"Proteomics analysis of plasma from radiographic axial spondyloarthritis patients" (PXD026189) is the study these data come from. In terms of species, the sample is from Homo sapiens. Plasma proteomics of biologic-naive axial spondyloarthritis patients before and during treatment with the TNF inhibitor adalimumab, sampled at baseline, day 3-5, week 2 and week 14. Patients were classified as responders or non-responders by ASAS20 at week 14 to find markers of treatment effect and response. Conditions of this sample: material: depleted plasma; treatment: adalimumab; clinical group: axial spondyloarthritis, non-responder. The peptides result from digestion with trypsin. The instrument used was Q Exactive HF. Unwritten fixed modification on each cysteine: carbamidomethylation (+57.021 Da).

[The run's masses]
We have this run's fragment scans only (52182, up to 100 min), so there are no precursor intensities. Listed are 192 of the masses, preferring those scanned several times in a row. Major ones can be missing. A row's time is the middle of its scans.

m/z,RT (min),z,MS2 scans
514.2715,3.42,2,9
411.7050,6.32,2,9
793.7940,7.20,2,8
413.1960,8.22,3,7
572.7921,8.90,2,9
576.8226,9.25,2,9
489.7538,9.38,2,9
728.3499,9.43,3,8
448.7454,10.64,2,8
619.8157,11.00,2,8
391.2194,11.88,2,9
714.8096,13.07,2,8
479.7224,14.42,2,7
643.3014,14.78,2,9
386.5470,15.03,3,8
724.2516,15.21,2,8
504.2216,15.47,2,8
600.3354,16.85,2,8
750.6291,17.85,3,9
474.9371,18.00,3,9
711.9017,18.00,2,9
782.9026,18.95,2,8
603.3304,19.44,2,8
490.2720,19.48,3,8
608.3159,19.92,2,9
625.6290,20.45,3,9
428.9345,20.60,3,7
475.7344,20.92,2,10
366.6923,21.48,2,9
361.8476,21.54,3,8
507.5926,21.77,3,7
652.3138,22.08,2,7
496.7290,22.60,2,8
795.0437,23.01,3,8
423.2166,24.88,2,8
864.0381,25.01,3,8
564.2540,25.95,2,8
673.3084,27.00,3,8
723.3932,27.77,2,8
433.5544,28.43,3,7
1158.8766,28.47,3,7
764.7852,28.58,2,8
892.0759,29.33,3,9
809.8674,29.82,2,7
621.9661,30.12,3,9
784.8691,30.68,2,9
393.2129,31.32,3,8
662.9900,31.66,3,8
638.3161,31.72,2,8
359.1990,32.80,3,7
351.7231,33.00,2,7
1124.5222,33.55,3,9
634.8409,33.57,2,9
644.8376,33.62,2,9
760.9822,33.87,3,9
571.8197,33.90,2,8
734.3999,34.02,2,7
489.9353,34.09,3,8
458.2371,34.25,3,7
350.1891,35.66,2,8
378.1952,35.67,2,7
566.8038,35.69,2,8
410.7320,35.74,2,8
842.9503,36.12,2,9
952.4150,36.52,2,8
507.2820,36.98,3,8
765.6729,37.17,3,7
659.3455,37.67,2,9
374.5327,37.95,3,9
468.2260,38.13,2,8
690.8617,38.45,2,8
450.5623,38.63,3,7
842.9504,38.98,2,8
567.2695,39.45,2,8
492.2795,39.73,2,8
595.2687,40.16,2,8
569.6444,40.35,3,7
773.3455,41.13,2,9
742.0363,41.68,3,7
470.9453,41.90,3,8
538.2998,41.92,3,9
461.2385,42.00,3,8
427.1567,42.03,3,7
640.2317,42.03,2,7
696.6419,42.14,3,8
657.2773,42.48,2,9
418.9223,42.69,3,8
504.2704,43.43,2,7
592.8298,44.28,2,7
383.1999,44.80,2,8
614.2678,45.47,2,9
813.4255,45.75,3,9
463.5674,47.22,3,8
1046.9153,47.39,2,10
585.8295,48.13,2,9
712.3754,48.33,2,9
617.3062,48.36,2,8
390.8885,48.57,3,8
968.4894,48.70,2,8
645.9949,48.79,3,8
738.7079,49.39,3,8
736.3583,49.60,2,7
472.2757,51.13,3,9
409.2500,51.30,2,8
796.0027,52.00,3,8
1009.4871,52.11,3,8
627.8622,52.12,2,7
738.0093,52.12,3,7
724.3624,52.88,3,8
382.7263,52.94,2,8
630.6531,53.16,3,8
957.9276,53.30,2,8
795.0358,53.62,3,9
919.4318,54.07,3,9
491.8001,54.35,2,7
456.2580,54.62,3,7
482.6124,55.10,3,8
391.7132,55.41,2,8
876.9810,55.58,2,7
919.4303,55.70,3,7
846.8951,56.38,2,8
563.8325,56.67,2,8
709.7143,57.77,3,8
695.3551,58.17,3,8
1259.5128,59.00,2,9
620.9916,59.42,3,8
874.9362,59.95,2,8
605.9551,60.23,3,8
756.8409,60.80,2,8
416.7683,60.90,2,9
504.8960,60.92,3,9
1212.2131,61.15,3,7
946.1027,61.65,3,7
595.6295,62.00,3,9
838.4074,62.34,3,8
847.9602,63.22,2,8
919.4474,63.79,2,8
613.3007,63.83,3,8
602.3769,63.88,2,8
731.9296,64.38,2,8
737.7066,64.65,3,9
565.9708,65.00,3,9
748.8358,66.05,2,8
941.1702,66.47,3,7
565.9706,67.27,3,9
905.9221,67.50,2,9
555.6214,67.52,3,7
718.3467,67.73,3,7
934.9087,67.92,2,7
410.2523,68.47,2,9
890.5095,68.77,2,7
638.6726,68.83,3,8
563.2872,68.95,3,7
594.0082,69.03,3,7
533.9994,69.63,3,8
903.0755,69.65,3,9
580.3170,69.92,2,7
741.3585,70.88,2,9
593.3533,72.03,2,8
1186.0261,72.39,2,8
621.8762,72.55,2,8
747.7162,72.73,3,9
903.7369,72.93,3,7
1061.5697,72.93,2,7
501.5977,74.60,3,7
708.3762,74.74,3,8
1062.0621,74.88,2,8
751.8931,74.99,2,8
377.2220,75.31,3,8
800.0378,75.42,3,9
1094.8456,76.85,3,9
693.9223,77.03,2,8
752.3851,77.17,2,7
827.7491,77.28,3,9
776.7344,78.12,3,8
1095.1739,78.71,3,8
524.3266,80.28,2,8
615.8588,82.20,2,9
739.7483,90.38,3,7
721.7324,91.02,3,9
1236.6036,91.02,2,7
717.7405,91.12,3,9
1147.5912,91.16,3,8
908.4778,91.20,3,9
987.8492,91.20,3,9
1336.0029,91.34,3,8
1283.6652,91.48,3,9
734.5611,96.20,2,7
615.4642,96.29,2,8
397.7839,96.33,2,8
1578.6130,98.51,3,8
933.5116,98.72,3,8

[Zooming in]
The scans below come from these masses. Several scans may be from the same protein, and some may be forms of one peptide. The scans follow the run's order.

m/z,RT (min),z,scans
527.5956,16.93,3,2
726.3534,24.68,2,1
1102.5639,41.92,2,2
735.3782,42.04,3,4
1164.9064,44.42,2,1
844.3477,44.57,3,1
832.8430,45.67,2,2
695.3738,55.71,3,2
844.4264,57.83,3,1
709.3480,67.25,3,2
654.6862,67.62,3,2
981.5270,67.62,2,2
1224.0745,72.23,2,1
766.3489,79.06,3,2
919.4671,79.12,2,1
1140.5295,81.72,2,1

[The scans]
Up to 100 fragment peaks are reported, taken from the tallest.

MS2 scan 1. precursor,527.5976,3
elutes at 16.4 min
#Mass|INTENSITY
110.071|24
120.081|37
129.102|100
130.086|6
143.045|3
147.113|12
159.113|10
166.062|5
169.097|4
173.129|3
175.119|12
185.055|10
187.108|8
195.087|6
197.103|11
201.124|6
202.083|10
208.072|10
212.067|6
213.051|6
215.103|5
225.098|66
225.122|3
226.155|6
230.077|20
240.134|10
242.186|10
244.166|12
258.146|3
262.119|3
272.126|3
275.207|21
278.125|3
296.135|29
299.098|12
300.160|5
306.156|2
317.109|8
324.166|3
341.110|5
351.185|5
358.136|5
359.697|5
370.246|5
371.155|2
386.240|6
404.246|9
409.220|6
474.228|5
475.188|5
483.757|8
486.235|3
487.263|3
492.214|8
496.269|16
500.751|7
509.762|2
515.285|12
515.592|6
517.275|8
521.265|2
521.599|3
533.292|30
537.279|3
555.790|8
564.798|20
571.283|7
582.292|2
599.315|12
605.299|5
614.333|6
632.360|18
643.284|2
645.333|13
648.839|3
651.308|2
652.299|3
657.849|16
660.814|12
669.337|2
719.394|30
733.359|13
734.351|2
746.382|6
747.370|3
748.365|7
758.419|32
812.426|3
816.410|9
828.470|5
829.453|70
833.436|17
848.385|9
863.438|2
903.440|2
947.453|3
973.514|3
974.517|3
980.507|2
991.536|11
Likeliest peptide: LKQN[+0.9840]DFNSVEEKK with an M+1 precursor - 0.40 or LKQ[+0.9840]N[+0.9840]DFNSVEEKK - 0.30 or LKQN[+0.9840]DFN[+0.9840]SVEEKK - 0.10
From: Complement component C7 (C7, P10643), if the peptide is right
Peak labels (best match): 120.081 = Imm-F | 129.102 = y1-H2O | 130.086 = y1-NH3 | 147.113 = y1 | 242.186 = b2 | 258.146 = y4-H2O++ | 275.207 = y2 | 370.246 = b3 | 386.240 = y3-H2O | 404.246 = y3 | 515.285 = y4-H2O | 521.265 = parent-H2O+++ | 521.599 = parent-NH3+++ | 533.292 = y4 | 582.292 = b5-H2O | 632.360 = y5 | 660.814 = y11-H2O++ | 719.394 = y6 | 747.370 = b6 | 816.410 = y7-NH3 | 833.436 = y7 | 980.507 = y8

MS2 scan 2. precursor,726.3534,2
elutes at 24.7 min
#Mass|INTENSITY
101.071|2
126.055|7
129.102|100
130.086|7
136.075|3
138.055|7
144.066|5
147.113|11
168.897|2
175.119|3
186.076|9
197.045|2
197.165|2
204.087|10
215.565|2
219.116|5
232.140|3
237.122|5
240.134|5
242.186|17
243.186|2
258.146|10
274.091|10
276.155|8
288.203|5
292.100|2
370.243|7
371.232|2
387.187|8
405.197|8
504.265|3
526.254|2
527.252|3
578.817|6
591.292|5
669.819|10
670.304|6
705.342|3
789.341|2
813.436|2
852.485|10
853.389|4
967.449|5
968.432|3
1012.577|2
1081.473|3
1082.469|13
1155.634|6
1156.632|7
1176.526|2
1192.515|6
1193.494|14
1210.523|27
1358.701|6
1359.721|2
Likeliest peptide: LKQN[+0.9840]DFNSVEEK - 0.40 or LKQNDFN[+0.9840]SVEEK - 0.40
The site of the modification is ambiguous.
From: Complement component C7 (C7, P10643), if the peptide is right
Peak labels (best match): 101.071 = Imm-Q | 129.102 = y1-H2O | 130.086 = y1-NH3 | 147.113 = y1 | 242.186 = b2 | 258.146 = y2-H2O | 276.155 = y2 | 370.243 = b3 | 387.187 = y3-H2O | 405.197 = y3 | 504.265 = y4 | 591.292 = y5 | 669.819 = y11++ | 705.342 = y6 | 967.449 = y8 | 1082.469 = y9 | 1192.515 = y10-H2O | 1193.494 = y10-NH3 | 1210.523 = y10

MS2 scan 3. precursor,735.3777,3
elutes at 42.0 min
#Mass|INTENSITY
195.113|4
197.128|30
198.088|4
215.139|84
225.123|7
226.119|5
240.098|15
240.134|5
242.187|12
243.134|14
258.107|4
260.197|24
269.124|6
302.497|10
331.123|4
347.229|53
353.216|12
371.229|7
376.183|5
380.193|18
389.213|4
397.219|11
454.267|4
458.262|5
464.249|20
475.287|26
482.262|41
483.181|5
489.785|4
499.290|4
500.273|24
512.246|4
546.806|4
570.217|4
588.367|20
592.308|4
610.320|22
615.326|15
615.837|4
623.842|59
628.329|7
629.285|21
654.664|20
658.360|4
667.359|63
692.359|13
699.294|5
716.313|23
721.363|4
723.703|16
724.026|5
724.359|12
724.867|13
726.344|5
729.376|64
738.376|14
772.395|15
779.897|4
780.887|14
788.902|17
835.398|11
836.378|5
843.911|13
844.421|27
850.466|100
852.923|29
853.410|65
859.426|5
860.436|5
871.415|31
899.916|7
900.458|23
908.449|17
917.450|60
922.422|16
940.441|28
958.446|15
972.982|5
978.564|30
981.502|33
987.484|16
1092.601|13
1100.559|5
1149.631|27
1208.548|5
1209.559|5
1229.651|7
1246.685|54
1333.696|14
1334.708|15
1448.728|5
Likeliest peptide: ELKEQQDSPGNKDFLQSLK - 0.99
From: Alpha-2-antiplasmin (SERPINF2, P08697)
Peak labels: 215.139 = a2 | 225.123 = b2-H2O | 240.098 = int(EQ-H2O) | 242.187 = y2-H2O | 243.134 = b2 | 258.107 = int(EQ) | 260.197 = y2 | 269.124 = int(PGN) | 331.123 = int(QDS) | 347.229 = y3 | 353.216 = b3-H2O | 371.229 = b3 | 397.219 = int(PGNK) | 458.262 = y4-NH3 | 475.287 = y4 | 482.262 = b4-H2O | 489.785 = y8++ | 499.290 = int(LKEQ) | 500.273 = b4 | 512.246 = int(PGNKD) | 546.806 = y9++ | 588.367 = y5 | 610.320 = b5-H2O | 615.326 = y11-NH3++ | 623.842 = y11++ | 628.329 = b5 | 654.664 = y17+++ | 658.360 = y12-H2O++ | 667.359 = y12++ | 692.359 = y18+++ | 724.867 = y13++ | 726.344 = b13-H2O++ | 729.376 = parent-H2O+++ | 738.376 = b6-H2O | 779.897 = y14-H2O++ | 788.902 = y14++ | 844.421 = y15-NH3++ | 850.466 = y7 | 852.923 = y15++ | 853.410 = b7-H2O | 871.415 = b7 | 908.449 = y16-H2O++ | 917.450 = y16++ | 940.441 = b8-H2O | 958.446 = b8 | 978.564 = y8 | 981.502 = y17++ | 1092.601 = y9 | 1149.631 = y10 | 1208.548 = b11-H2O | 1209.559 = b11-H2O M+1 | 1229.651 = y11-NH3 | 1246.685 = y11 | 1448.728 = y13

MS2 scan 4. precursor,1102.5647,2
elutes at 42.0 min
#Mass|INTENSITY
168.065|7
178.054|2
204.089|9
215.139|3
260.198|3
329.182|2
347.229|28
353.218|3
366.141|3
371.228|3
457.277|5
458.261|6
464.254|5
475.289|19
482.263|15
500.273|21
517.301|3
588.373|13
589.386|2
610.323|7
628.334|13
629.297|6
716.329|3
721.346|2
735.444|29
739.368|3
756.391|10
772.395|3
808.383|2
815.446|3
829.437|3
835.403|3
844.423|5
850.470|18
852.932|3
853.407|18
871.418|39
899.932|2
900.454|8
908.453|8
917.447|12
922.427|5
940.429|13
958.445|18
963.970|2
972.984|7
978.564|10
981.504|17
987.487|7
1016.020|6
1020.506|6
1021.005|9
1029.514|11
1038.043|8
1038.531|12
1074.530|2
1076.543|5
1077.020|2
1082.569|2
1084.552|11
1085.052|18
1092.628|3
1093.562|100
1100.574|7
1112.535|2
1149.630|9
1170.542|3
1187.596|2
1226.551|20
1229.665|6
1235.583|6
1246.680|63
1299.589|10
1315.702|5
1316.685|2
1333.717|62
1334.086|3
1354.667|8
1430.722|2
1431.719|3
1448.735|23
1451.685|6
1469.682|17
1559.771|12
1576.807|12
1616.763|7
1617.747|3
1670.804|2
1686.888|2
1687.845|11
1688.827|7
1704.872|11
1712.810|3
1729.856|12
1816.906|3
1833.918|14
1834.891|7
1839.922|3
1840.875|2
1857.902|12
The same neutral mass as scan 3, at another charge and at about the same time. The peaks in common include scan 3's y7, y8, y10, y11, y13, y15++, y16++ and y17++.
Likeliest peptide: ELKEQQDSPGNKDFLQSLK - 0.99
From: Alpha-2-antiplasmin (SERPINF2, P08697)
Peak labels: 215.139 = a2 | 260.198 = y2 | 329.182 = int(LQS) | 347.229 = y3 | 353.218 = b3-H2O | 371.228 = b3 | 457.277 = y4-H2O | 458.261 = y4-NH3 | 475.289 = y4 | 482.263 = b4-H2O | 500.273 = b4 | 588.373 = y5 | 610.323 = b5-H2O | 628.334 = b5 | 735.444 = y6 | 739.368 = b6-NH3 | 756.391 = b6 | 844.423 = y15-NH3++ | 850.470 = y7 | 852.932 = y15++ | 853.407 = b7-H2O | 871.418 = b7 | 908.453 = y16-H2O++ | 917.447 = y16++ | 940.429 = b8-H2O | 958.445 = b8 | 963.970 = b17-H2O++ | 978.564 = y8 | 981.504 = y17++ | 1020.506 = b18-H2O++ | 1021.005 = b18-NH3++ | 1029.514 = b18++ | 1038.043 = y18++ | 1093.562 = parent-H2O++ | 1112.535 = b10 | 1149.630 = y10 | 1229.665 = y11-NH3 | 1246.680 = y11 | 1315.702 = y12-H2O | 1316.685 = y12-NH3 | 1333.717 = y12 | 1354.667 = b12 | 1430.722 = y13-H2O | 1431.719 = y13-NH3 | 1448.735 = y13 | 1451.685 = b13-H2O | 1469.682 = b13 | 1559.771 = y14-NH3 | 1576.807 = y14 | 1616.763 = b14 | 1687.845 = y15-NH3 | 1704.872 = y15 | 1712.810 = b15-NH3 | 1729.856 = b15 | 1833.918 = y16 | 1840.875 = b16-NH3 | 1857.902 = b16

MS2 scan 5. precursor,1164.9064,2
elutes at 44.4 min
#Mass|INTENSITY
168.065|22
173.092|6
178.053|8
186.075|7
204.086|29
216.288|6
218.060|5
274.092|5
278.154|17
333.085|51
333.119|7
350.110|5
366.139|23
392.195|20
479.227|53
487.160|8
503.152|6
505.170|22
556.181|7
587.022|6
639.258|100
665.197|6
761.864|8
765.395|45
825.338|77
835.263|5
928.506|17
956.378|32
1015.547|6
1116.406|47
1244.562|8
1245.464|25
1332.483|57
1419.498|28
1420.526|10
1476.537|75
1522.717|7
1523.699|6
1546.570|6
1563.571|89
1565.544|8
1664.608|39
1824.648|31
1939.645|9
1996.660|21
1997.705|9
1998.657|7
Likeliest peptide: TACGDCTSGSSECMWCSNMK - 0.99
From: Attractin (ATRN, O75882)
Peak labels: 173.092 = b2 | 218.060 = int(CG) | 278.154 = y2 | 333.085 = int(CGD) | 333.119 = b3 | 392.195 = y3 | 479.227 = y4 | 487.160 = b5-H2O | 505.170 = b5 | 639.258 = y5 | 665.197 = b6 | 825.338 = y6 | 835.263 = b8-H2O | 956.378 = y7 | 1116.406 = y8 | 1245.464 = y9 | 1332.483 = y10 | 1419.498 = y11 | 1476.537 = y12 | 1563.571 = y13 | 1664.608 = y14 | 1824.648 = y15

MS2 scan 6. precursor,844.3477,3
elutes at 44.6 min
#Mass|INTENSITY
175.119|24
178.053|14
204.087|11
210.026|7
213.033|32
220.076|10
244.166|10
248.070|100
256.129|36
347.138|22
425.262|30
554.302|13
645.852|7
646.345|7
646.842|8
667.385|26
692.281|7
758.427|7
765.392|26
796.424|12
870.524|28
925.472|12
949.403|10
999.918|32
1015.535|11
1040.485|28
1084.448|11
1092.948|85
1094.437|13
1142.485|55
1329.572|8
Likeliest peptide: SCVGETTESTQCEDEELEHLR, carrying a sodium ion in place of a proton (+21.982 Da) at an undetermined site - 0.90
From: Complement component C7 (C7, P10643)
Peak labels: 175.119 = y1 | 220.076 = a2 | 248.070 = b2 | 347.138 = b3 | 425.262 = y3 | 554.302 = y4 | 667.385 = y5 | 796.424 = y6 | 925.472 = y7 | 949.403 = y15++ | 999.918 = y16++ | 1084.448 = y18-NH3++ | 1092.948 = y18++ | 1142.485 = y19++ | 1329.572 = y10

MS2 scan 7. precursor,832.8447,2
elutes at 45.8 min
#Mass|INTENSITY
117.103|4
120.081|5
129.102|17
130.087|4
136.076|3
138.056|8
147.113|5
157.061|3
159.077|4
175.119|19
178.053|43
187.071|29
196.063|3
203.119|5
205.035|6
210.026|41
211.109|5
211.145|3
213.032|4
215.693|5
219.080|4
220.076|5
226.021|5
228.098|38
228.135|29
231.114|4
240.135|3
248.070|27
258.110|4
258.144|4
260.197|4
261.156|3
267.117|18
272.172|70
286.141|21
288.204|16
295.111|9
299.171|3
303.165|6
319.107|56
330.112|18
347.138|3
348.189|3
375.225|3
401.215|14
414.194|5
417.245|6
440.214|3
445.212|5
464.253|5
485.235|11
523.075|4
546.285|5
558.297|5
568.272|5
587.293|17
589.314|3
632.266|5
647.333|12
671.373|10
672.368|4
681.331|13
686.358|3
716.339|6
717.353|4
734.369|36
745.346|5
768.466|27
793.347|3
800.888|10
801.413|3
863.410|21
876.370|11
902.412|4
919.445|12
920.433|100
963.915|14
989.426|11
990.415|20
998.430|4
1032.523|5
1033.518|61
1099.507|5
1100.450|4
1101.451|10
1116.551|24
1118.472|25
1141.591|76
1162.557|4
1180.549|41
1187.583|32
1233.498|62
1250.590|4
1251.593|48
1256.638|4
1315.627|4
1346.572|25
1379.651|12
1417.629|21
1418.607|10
Likeliest peptide: SCALDQNCQ[+0.9840]WEPR - 0.99
From: Attractin (ATRN, O75882)
Peak labels: 175.119 = y1 | 220.076 = a2 | 248.070 = b2 | 272.172 = y2 | 319.107 = b3 | 401.215 = y3 | 587.293 = y4 | 716.339 = y5 | 876.370 = y6 | 990.415 = y7 | 1100.450 = y8-H2O | 1101.451 = y8-NH3 | 1118.472 = y8 | 1233.498 = y9 | 1346.572 = y10 | 1417.629 = y11

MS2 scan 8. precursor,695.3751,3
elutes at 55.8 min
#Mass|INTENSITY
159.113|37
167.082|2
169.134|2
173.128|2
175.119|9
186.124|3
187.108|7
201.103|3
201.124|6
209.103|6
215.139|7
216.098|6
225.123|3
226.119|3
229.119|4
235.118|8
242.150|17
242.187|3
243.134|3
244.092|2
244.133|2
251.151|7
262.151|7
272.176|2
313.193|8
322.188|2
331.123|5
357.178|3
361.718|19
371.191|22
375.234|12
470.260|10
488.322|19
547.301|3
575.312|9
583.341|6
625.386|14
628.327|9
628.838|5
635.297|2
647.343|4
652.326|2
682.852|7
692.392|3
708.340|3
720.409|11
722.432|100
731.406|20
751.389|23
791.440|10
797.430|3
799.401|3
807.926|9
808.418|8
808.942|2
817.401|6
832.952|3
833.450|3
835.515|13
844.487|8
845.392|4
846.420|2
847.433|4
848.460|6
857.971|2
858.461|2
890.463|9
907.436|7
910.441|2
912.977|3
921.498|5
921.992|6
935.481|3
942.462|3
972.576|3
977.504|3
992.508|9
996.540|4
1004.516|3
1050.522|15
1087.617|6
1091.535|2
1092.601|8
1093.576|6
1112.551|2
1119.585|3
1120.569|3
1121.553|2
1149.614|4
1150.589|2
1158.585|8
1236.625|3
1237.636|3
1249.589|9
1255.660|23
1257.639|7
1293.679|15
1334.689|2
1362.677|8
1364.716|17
Likeliest peptide: LQQ[+0.9840]VLHAGSGPCLPHLLSR - 0.85 or LQ[+0.9840]QVLHAGSGPCLPHLLSR - 0.10
The site of the modification is ambiguous.
From: Alpha-2-antiplasmin (SERPINF2, P08697)
Peak labels (best match): 173.128 = int(LS-CO) | 175.119 = y1 | 201.124 = int(LS) | 209.103 = int(HA) | 216.098 = int(AGS) | 225.123 = b2-NH3 | 229.119 = int(Q[+0.9840]V) | 235.118 = int(PH) | 242.150 = b2 | 251.151 = int(LH) | 262.151 = y2 | 313.193 = y5++ | 322.188 = int(LHA) | 357.178 = int(QQ[+0.9840]V) | 361.718 = y6++ | 371.191 = b3 | 375.234 = y3 | 470.260 = b4 | 488.322 = y4 | 575.312 = y10++ | 583.341 = b5 | 625.386 = y5 | 647.343 = y12++ | 682.852 = y13++ | 720.409 = b6 | 722.432 = y6 | 751.389 = y14++ | 791.440 = b7 | 799.401 = y15-NH3++ | 807.926 = y15++ | 835.515 = y7 | 848.460 = b8 | 912.977 = y17-H2O++ | 921.992 = y17++ | 935.481 = b9 | 977.504 = y18-NH3++ | 992.508 = b10 | 1092.601 = y9 | 1149.614 = y10 | 1249.589 = b12 | 1293.679 = y12 | 1334.689 = a13 | 1362.677 = b13 | 1364.716 = y13

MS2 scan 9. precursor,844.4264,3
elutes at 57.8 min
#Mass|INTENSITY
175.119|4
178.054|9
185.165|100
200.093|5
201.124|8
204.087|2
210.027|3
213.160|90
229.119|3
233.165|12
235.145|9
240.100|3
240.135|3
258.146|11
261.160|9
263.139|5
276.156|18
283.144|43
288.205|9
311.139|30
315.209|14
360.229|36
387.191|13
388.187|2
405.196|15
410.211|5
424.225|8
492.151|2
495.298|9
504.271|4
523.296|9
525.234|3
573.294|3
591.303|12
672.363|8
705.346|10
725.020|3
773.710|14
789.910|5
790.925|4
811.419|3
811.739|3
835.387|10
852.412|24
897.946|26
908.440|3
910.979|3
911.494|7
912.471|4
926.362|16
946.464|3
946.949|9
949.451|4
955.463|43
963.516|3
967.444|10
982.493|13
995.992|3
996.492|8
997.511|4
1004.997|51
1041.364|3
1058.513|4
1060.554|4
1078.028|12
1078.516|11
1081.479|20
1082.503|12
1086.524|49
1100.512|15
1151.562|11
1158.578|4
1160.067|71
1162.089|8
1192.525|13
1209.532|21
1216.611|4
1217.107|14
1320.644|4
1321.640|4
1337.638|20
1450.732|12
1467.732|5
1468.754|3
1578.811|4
Likeliest peptide: VLFYVDSEKLKQNDFNSVEEK - 0.99
From: Complement component C7 (C7, P10643)
Peak labels: 185.165 = a2 | 201.124 = int(VE-CO) | 213.160 = b2 | 229.119 = int(VE) | 233.165 = int(LF-CO) | 235.145 = int(YV-CO) | 258.146 = y2-H2O | 261.160 = int(LF) | 263.139 = int(YV) | 276.156 = y2 | 283.144 = int(FY-CO) | 311.139 = int(FY) | 360.229 = b3 | 387.191 = y3-H2O | 405.196 = y3 | 410.211 = int(FYV) | 424.225 = int(LFY) | 495.298 = a4 | 504.271 = y4 | 523.296 = b4 | 525.234 = int(FYVD) | 573.294 = y5-H2O | 591.303 = y5 | 705.346 = y6 | 773.710 = y19+++ | 789.910 = y13++ | 835.387 = y7-NH3 | 852.412 = y7 | 897.946 = y15++ | 946.464 = y16-H2O++ | 946.949 = y16-NH3++ | 955.463 = y16++ | 967.444 = y8 | 995.992 = y17-H2O++ | 996.492 = y17-NH3++ | 1004.997 = y17++ | 1078.028 = y18-NH3++ | 1081.479 = y9 | 1086.524 = y18++ | 1151.562 = y19-NH3++ | 1160.067 = y19++ | 1192.525 = y10-NH3 | 1209.532 = y10 | 1216.611 = y20++ | 1337.638 = y11 | 1450.732 = y12 | 1578.811 = y13

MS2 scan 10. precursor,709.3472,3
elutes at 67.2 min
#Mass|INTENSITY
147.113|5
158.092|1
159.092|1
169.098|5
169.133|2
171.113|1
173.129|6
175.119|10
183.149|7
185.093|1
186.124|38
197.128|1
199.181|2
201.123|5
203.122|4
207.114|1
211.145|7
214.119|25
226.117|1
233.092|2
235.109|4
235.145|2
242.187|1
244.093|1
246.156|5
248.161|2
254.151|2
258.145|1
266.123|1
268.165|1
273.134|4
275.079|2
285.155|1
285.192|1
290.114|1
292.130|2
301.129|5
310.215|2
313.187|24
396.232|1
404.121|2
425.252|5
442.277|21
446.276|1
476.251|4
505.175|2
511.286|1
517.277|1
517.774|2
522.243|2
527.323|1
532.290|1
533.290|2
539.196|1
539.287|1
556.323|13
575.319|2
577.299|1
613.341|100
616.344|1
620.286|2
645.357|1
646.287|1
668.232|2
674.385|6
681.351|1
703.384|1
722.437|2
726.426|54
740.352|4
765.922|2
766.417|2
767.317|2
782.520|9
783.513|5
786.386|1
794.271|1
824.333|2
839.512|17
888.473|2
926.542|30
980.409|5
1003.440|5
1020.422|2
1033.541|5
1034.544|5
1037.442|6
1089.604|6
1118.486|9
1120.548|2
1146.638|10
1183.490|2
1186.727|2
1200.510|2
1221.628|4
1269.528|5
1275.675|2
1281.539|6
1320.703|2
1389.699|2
Likeliest peptide: NVVYTCNEGYSLIGNPVAR - 0.99
From: Complement component C7 (C7, P10643)
Peak labels: 158.092 = y1-NH3 | 169.133 = int(PV-CO) | 171.113 = int(IG) | 173.129 = int(SL-CO) | 175.119 = y1 | 186.124 = a2 | 197.128 = int(PV) | 201.123 = int(SL) | 214.119 = b2 | 244.093 = int(NE) | 246.156 = y2 | 268.165 = int(PVA) | 275.079 = int(CN) | 285.155 = int(IGN) | 285.192 = a3 | 313.187 = b3 | 404.121 = int(CNE) | 425.252 = y4-NH3 | 442.277 = y4 | 476.251 = b4 | 505.175 = int(TCNE) | 539.196 = int(YTCN) | 539.287 = y5-NH3 | 556.323 = y5 | 577.299 = b5 | 613.341 = y6 | 726.426 = y7 | 839.512 = y8 | 926.542 = y9 | 980.409 = b8 | 1037.442 = b9 | 1089.604 = y10 | 1146.638 = y11 | 1200.510 = b10 | 1269.528 = b11-H2O | 1275.675 = y12 | 1389.699 = y13

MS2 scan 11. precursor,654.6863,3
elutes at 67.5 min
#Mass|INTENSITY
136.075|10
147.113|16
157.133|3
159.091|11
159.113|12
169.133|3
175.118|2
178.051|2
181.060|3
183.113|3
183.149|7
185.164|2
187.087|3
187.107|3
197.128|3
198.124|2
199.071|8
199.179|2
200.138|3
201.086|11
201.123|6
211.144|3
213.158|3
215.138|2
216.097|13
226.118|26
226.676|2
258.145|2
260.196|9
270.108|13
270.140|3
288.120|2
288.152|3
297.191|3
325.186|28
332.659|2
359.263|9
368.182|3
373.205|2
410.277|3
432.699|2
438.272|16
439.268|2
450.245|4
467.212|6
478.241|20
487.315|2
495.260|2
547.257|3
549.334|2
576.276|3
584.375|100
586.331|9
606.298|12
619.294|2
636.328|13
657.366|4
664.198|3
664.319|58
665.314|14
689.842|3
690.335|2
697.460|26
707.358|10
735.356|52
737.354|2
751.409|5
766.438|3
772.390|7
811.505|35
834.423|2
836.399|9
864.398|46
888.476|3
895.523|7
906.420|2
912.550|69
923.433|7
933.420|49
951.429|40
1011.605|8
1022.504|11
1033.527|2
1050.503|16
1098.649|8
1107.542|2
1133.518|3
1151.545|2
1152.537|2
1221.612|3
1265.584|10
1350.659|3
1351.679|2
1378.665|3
Likeliest peptide: RYSAWAESVTNLPQVIK - 0.99
From: Complement component C7 (C7, P10643)
Peak labels: 136.075 = Imm-Y | 147.113 = y1 | 159.091 = Imm-W | 159.113 = int(SV-CO) | 183.113 = int(VT-H2O) | 183.149 = int(LP-CO) | 185.164 = int(VI-CO) | 187.107 = int(SV) | 198.124 = int(PQ-CO) | 201.086 = int(AE) | 201.123 = int(VT) | 211.144 = int(LP) | 213.158 = int(VI) | 216.097 = int(TN) | 226.118 = int(PQ) | 260.196 = y2 | 270.108 = int(AES-H2O) | 288.120 = int(AES) | 288.152 = int(SVT) | 325.186 = int(NLP) | 332.659 = b5++ | 359.263 = y3 | 368.182 = b6++ | 432.699 = b7++ | 438.272 = int(LPQV) | 450.245 = a4 | 467.212 = b8-H2O++ | 478.241 = b4 | 576.276 = b10++ | 584.375 = y5 | 636.328 = a5 | 664.319 = b5 | 689.842 = b12++ | 697.460 = y6 | 707.358 = a6 | 735.356 = b6 | 811.505 = y7 | 836.399 = a7 | 864.398 = b7 | 895.523 = y8-NH3 | 912.550 = y8 | 923.433 = a8 | 933.420 = b8-H2O | 951.429 = b8 | 1011.605 = y9 | 1022.504 = a9 | 1050.503 = b9 | 1098.649 = y10 | 1151.545 = b10 | 1265.584 = b11 | 1378.665 = b12

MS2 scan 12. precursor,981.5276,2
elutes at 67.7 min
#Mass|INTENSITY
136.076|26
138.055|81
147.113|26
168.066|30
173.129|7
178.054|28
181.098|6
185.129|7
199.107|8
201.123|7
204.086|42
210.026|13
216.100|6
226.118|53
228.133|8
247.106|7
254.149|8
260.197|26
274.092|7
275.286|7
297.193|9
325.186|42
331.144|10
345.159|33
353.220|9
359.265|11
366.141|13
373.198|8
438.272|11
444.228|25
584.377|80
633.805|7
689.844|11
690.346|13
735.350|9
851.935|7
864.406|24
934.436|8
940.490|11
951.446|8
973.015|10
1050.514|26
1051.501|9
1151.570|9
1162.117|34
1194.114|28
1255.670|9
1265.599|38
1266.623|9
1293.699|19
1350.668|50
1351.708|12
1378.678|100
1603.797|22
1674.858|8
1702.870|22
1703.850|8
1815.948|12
Same neutral mass as scan 11, in a different charge state and at about the same time. The peaks in common include that scan's b10, b11, b12, b12++, y1, y2, y3 and y5.
Likeliest peptide: RYSAWAESVTNLPQVIK - 0.99
From: Complement component C7 (C7, P10643)
Peak labels: 136.076 = Imm-Y | 147.113 = y1 | 260.197 = y2 | 325.186 = int(NLP) | 345.159 = int(SAW) | 359.265 = y3 | 438.272 = int(LPQV) | 584.377 = y5 | 689.844 = b12++ | 690.346 = b12++ M+1 | 735.350 = b6 | 851.935 = b15++ | 864.406 = b7 | 951.446 = b8 | 973.015 = parent-NH3++ | 1050.514 = b9 | 1151.570 = b10 | 1265.599 = b11 | 1378.678 = b12 | 1603.797 = b14 | 1674.858 = a15 | 1702.870 = b15 | 1815.948 = b16

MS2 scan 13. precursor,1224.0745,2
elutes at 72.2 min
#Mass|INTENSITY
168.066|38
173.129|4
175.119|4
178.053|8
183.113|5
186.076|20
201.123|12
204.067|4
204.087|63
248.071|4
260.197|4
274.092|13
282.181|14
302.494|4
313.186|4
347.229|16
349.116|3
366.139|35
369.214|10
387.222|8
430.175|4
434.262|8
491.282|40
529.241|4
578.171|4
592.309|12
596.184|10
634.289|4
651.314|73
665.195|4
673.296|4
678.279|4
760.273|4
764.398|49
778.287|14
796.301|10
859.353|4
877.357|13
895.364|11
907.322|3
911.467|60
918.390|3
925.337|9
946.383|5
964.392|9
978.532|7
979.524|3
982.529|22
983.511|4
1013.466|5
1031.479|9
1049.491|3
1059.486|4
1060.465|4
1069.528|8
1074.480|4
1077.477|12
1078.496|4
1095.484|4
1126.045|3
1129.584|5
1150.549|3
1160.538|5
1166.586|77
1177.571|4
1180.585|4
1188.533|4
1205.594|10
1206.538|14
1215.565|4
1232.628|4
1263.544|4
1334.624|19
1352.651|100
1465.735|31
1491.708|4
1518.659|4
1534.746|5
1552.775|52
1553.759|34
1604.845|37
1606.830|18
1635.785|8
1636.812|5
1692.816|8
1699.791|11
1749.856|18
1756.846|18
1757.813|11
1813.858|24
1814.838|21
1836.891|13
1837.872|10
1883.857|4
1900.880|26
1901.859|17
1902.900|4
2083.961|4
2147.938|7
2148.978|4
Likeliest peptide: VTVSCSGGM[+15.9949]SLEGPSAFLCGSSLK - 0.90
From: Complement component C7 (C7, P10643)
Peak labels: 173.129 = a2 | 183.113 = b2-H2O | 201.123 = b2 | 248.071 = int(SC) | 260.197 = y2 | 282.181 = b3-H2O | 347.229 = y3 | 349.116 = int(SGGM[+15.9949]) | 369.214 = b4-H2O | 387.222 = b4 | 434.262 = y4 | 491.282 = y5 | 529.241 = b5-H2O | 634.289 = b6 | 651.314 = y6 | 673.296 = b7-H2O | 764.398 = y7 | 877.357 = b9-H2O | 895.364 = b9 | 911.467 = y8 | 964.392 = b10-H2O | 1031.479 = b11-CH4SO | 1069.528 = y10 | 1074.480 = y21++ | 1077.477 = b11-H2O | 1095.484 = b11 | 1166.586 = y11 | 1205.594 = y12-H2O | 1215.565 = parent-NH3++ | 1263.544 = b13-H2O | 1352.651 = y13 | 1465.735 = y14 | 1518.659 = b16-H2O | 1534.746 = y15-H2O | 1552.775 = y15 | 1699.791 = y16 | 1749.856 = y18-CH4SO | 1756.846 = y17 | 1813.858 = y18 | 1836.891 = y19-CH4SO | 1883.857 = y19-NH3 | 1900.880 = y19 | 2147.938 = y21

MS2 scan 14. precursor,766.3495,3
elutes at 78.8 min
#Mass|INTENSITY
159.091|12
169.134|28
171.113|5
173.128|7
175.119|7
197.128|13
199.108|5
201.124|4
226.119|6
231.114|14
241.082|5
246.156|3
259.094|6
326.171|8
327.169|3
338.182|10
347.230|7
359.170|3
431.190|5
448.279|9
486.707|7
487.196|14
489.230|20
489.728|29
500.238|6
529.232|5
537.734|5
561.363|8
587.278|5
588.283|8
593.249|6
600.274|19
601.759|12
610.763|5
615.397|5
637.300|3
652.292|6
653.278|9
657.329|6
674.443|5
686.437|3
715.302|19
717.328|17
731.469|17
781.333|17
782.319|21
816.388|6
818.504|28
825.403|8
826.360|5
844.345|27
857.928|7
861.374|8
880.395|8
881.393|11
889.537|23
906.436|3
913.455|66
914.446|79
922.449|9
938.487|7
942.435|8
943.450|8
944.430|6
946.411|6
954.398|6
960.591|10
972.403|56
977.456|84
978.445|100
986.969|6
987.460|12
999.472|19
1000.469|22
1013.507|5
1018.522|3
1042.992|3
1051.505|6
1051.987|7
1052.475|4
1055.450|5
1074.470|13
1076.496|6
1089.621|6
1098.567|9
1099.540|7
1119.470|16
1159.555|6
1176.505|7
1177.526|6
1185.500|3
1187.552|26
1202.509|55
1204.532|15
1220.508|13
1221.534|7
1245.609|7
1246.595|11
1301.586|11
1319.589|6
Likeliest peptide: DSFHLDEQFTVPVEMM[+15.9949]QAR with an M+1 precursor - 0.90
From: Alpha-2-antiplasmin (SERPINF2, P08697)
Peak labels: 175.119 = y1 | 246.156 = y2 | 326.171 = int(PVE) | 486.707 = b8++ | 487.196 = b4 | 489.230 = y8++ | 489.728 = y8++ M+1 | 600.274 = b5 | 601.759 = b10-H2O++ | 610.763 = b10++ | 652.292 = y5 | 715.302 = b6 | 781.333 = y6 | 844.345 = b7 | 880.395 = y7 | 881.393 = y7 M+1 | 913.455 = y8-CH4SO | 954.398 = b8-H2O | 972.403 = b8 | 977.456 = y8 | 1119.470 = b9 | 1159.555 = y10-H2O | 1202.509 = b10-H2O | 1220.508 = b10 | 1301.586 = b11-H2O | 1319.589 = b11

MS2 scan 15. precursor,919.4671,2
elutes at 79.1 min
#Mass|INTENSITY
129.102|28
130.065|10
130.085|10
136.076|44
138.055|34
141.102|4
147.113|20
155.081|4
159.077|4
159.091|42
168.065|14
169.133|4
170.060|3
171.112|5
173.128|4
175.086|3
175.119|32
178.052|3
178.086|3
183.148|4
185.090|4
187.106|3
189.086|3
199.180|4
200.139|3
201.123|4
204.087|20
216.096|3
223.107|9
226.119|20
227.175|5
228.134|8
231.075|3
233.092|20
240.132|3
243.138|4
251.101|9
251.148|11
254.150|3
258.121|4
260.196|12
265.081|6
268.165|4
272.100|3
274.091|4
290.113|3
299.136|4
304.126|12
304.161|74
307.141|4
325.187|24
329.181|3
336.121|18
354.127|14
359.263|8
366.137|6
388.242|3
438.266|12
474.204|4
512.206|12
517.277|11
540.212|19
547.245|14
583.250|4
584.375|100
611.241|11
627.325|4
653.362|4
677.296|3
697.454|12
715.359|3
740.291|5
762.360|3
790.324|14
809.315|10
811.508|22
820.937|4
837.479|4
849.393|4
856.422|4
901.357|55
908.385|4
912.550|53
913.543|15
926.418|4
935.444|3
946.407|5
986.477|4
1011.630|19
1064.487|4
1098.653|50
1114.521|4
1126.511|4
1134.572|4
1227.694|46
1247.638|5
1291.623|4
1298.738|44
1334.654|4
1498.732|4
Likeliest peptide: YSAW[+31.9898]AESVTNLPQVIK - 0.30
From: Complement component C7 (C7, P10643), if the peptide is right
Peak labels: 129.102 = y1-H2O | 130.085 = y1-NH3 | 136.076 = Imm-Y | 147.113 = y1 | 159.077 = int(SA) | 159.091 = Imm-W | 173.128 = int(VT-CO) | 187.106 = int(SV) | 200.139 = int(NL-CO) | 201.123 = int(VT) | 216.096 = int(TN) | 223.107 = a2 | 226.119 = int(PQ) | 228.134 = int(NL) | 233.092 = b2-H2O | 251.101 = b2 | 260.196 = y2 | 290.113 = int(AW[+31.9898]) | 304.126 = b3-H2O | 325.187 = int(NLP) | 329.181 = int(TNL) | 359.263 = y3 | 540.212 = b4 | 583.250 = a5 | 584.375 = y5 | 611.241 = b5 | 697.454 = y6 | 740.291 = b6 | 809.315 = b7-H2O | 811.508 = y7 | 908.385 = b8-H2O | 912.550 = y8 | 1011.630 = y9 | 1098.653 = y10 | 1227.694 = y11 | 1298.738 = y12

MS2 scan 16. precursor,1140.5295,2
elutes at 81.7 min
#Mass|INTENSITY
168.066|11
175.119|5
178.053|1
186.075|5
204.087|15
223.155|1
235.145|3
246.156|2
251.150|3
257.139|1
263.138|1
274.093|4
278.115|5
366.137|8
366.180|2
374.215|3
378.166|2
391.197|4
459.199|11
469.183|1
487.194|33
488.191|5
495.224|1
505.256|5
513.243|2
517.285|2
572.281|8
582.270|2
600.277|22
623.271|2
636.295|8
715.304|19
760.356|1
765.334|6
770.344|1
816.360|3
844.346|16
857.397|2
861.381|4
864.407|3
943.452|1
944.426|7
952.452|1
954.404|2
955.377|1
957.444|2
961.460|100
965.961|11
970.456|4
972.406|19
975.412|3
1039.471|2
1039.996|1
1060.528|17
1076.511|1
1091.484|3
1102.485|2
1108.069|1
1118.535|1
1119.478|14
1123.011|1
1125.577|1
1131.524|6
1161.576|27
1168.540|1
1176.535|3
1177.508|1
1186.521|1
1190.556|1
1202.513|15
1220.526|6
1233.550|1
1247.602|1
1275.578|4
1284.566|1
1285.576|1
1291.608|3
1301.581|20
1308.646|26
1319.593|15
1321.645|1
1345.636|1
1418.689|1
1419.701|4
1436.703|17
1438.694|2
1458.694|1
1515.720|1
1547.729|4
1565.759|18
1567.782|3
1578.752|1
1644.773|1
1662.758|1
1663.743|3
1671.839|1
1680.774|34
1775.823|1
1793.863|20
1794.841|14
Likeliest peptide: DSFHLDEQFTVPVEMMQAR - 0.99
From: Alpha-2-antiplasmin (SERPINF2, P08697)
Peak labels: 175.119 = y1 | 223.155 = int(HL-CO) | 246.156 = y2 | 251.150 = int(HL) | 366.180 = int(HLD) | 374.215 = y3 | 459.199 = a4 | 469.183 = b4-H2O | 487.194 = b4 | 505.256 = y4 | 513.243 = int(FHLD) | 572.281 = y10-H2O++ | 582.270 = b5-H2O | 600.277 = b5 | 636.295 = y5 | 715.304 = b6 | 765.334 = y6 | 844.346 = b7 | 864.407 = y7 | 943.452 = y8-H2O | 944.426 = y8-NH3 | 954.404 = b8-H2O | 955.377 = b8-NH3 | 957.444 = y16-NH3++ | 961.460 = y8 | 965.961 = y16++ | 972.406 = b8 | 1060.528 = y9 | 1091.484 = a9 | 1119.478 = b9 | 1131.524 = parent-H2O++ | 1161.576 = y10 | 1202.513 = b10-H2O | 1220.526 = b10 | 1291.608 = y11-NH3 | 1301.581 = b11-H2O | 1308.646 = y11 | 1319.593 = b11 | 1418.689 = y12-H2O | 1436.703 = y12 | 1515.720 = b13 | 1547.729 = y13-H2O | 1565.759 = y13 | 1662.758 = y14-H2O | 1663.743 = y14-NH3 | 1680.774 = y14 | 1793.863 = y15

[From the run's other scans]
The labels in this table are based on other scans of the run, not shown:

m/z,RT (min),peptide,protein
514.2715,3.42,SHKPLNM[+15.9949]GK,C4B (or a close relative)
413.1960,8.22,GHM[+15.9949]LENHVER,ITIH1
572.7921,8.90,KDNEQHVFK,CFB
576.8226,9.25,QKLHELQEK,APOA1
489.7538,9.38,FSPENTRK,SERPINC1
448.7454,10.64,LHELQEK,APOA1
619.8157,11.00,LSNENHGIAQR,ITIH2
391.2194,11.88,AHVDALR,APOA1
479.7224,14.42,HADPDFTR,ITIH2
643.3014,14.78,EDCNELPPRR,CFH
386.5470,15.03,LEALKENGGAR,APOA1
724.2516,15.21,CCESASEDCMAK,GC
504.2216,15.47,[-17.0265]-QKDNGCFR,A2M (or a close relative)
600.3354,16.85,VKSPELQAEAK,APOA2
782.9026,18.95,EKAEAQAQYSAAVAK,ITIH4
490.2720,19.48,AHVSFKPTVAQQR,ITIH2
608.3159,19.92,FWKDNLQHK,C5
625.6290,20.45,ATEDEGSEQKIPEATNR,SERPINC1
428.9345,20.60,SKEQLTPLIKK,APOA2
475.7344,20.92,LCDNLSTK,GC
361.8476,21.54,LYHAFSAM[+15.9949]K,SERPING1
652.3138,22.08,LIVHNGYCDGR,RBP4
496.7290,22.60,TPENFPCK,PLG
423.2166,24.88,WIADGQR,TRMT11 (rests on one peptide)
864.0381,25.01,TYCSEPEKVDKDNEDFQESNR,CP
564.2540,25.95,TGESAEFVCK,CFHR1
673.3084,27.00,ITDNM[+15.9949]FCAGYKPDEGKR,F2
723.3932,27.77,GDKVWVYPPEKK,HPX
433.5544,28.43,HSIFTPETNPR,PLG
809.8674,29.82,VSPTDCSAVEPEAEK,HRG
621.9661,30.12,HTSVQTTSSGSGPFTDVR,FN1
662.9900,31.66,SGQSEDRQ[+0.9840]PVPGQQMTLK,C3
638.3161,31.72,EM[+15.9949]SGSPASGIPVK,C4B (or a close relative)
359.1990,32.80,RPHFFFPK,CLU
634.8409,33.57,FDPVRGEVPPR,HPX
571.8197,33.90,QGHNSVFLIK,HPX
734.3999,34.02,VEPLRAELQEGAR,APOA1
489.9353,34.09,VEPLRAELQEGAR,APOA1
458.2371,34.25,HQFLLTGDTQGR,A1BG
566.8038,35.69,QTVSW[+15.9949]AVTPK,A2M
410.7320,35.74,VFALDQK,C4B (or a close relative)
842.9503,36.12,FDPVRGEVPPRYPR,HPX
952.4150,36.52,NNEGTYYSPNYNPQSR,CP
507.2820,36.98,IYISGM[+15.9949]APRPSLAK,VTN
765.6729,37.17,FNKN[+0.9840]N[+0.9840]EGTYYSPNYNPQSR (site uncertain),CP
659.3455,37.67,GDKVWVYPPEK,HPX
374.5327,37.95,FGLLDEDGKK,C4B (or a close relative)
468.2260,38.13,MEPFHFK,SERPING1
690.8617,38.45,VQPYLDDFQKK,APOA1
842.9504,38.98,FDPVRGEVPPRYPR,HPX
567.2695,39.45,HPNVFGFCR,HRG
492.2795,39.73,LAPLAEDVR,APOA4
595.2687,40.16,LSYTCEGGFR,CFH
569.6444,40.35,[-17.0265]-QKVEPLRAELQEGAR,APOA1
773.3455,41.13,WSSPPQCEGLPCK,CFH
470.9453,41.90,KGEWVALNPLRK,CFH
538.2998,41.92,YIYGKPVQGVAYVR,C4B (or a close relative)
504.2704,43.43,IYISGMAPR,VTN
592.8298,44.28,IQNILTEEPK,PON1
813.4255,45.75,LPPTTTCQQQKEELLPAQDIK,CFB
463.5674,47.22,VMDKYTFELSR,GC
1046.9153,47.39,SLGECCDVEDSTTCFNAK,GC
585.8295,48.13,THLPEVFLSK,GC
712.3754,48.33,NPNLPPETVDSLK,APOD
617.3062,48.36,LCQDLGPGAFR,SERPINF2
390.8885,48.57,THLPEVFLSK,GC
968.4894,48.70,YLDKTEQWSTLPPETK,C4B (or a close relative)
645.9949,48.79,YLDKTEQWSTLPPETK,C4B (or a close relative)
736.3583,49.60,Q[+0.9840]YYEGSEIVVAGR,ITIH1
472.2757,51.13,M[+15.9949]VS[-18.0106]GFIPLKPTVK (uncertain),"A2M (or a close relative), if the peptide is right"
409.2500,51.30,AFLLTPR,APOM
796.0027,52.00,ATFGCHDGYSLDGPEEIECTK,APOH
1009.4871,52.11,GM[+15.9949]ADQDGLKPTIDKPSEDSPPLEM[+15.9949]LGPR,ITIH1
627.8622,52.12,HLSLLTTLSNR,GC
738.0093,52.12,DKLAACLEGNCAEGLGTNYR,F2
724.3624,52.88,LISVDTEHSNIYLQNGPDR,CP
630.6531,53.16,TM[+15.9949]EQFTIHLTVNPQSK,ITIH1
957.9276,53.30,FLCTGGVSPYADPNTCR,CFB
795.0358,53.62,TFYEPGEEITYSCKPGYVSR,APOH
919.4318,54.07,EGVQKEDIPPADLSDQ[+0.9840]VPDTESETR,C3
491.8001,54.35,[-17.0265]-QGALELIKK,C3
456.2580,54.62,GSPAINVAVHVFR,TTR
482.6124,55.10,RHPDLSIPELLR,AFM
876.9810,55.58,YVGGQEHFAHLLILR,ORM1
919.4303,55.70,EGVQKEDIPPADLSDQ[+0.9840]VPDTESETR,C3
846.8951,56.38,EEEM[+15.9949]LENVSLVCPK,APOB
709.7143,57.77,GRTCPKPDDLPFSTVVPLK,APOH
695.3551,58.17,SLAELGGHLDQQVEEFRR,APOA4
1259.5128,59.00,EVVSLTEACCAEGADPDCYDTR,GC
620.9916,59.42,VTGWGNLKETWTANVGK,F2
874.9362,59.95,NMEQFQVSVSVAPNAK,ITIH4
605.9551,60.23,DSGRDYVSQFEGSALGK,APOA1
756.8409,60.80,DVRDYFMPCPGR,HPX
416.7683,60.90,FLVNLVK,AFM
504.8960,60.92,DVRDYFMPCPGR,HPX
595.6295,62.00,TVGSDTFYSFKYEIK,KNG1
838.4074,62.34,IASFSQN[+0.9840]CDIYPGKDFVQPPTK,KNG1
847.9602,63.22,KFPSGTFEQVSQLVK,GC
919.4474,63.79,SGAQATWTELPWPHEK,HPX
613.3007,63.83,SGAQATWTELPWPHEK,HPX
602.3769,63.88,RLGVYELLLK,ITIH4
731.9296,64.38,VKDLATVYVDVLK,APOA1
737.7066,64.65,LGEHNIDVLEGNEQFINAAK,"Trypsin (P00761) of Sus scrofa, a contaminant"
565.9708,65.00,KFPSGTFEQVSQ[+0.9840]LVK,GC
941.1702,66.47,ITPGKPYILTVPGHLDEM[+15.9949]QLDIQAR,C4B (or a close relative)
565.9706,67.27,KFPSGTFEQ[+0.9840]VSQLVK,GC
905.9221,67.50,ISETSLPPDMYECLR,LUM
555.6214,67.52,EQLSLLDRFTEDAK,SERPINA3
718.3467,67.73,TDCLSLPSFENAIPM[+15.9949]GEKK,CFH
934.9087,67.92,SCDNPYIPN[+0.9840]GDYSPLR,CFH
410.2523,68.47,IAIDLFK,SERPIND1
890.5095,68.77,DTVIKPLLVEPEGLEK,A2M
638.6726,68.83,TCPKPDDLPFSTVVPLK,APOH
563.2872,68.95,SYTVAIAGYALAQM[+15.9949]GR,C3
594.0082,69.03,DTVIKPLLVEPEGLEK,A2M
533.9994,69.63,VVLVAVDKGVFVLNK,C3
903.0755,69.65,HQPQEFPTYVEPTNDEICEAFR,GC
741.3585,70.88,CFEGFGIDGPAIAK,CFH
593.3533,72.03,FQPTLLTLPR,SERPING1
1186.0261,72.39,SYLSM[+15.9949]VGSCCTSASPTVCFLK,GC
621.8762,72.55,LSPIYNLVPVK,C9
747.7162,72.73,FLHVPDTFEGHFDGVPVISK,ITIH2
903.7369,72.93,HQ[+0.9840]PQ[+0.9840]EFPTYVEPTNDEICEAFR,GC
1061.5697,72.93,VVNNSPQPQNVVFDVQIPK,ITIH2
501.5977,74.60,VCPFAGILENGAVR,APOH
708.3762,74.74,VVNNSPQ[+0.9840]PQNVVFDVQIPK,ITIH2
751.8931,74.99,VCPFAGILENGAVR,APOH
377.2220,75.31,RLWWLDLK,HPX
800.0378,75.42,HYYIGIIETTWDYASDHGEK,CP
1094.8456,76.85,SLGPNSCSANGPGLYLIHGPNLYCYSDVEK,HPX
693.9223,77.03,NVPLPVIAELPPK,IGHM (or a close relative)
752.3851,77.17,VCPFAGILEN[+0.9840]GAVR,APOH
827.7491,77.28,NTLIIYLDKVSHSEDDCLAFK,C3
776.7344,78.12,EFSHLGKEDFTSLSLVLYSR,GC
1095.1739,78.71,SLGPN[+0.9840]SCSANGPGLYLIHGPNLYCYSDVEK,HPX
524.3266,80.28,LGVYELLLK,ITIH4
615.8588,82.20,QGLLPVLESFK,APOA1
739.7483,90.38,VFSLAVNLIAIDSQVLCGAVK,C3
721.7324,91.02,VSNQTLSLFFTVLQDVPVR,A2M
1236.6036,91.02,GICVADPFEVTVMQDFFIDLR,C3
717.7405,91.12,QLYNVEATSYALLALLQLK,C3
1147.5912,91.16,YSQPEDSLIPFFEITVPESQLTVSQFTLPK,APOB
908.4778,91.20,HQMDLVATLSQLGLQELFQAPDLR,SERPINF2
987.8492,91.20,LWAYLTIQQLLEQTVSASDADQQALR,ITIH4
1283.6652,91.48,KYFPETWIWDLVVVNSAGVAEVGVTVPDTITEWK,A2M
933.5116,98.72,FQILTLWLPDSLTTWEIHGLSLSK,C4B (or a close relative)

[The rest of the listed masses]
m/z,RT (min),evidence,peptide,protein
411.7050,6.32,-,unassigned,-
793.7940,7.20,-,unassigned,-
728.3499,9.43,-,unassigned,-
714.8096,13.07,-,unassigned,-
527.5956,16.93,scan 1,LKQN[+0.9840]DFNSVEEKK with an M+1 precursor (only a guess),"C7, if the peptide is right"
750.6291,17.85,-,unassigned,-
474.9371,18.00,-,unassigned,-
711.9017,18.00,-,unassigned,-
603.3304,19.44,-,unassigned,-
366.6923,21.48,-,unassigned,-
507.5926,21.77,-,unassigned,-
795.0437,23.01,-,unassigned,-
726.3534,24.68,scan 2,LKQN[+0.9840]DFNSVEEK (only a guess),"C7, if the peptide is right"
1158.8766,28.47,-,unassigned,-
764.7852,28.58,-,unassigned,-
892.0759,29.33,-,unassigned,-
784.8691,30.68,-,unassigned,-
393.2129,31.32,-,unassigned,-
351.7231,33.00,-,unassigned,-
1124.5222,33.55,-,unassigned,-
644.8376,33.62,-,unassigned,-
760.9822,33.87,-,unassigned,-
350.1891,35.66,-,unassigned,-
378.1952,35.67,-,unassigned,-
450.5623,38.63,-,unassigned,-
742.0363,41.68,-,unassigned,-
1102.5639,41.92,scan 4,ELKEQQDSPGNKDFLQSLK,SERPINF2
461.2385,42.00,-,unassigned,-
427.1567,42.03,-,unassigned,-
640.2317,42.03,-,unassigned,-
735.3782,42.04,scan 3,ELKEQQDSPGNKDFLQSLK,SERPINF2
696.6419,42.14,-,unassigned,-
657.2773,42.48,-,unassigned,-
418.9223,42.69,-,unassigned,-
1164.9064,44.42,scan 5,TACGDCTSGSSECMWCSNMK,ATRN
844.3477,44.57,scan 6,SCVGETTESTQCEDEELEHLR with a sodium ion in place of a proton (+21.982 Da); the site is not settled,C7
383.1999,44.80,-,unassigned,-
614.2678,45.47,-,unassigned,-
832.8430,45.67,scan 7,SCALDQNCQ[+0.9840]WEPR,ATRN
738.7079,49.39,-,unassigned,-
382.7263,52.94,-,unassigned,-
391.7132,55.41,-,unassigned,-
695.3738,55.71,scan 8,LQQ[+0.9840]VLHAGSGPCLPHLLSR (site uncertain),SERPINF2
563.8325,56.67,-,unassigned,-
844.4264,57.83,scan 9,VLFYVDSEKLKQNDFNSVEEK,C7
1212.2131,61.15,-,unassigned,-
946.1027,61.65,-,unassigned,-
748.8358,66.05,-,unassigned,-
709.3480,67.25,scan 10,NVVYTCNEGYSLIGNPVAR,C7
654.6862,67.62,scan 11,RYSAWAESVTNLPQVIK,C7
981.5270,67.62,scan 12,RYSAWAESVTNLPQVIK,C7
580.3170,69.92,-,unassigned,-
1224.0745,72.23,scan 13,VTVSCSGGM[+15.9949]SLEGPSAFLCGSSLK,C7
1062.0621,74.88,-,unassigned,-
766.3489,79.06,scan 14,DSFHLDEQFTVPVEMM[+15.9949]QAR with an M+1 precursor,SERPINF2
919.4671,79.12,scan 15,YSAW[+31.9898]AESVTNLPQVIK (only a guess),"C7, if the peptide is right"
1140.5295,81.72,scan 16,DSFHLDEQFTVPVEMMQAR,SERPINF2
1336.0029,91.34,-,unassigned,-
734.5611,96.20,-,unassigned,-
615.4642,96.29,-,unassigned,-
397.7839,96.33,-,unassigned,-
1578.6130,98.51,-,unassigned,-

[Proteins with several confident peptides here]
- Scans 3, 4, 8, 14 and 16: 3 peptides of Alpha-2-antiplasmin (SERPINF2, P08697). These scans cover residues 132-150, 253-271 and 443-461 of its 491 residues.
- Scans 5 and 7: 2 peptides of Attractin (ATRN, O75882). These scans cover residues 764-776 and 937-956 of its 1429 residues.
- Scans 6, 9, 10, 11, 12 and 13: 5 peptides of Complement component C7 (C7, P10643). These scans cover residues 315-335, 402-418, 534-554, 594-612 and 655-678 of its 843 residues. Scans 1, 2 and 15 may belong here too.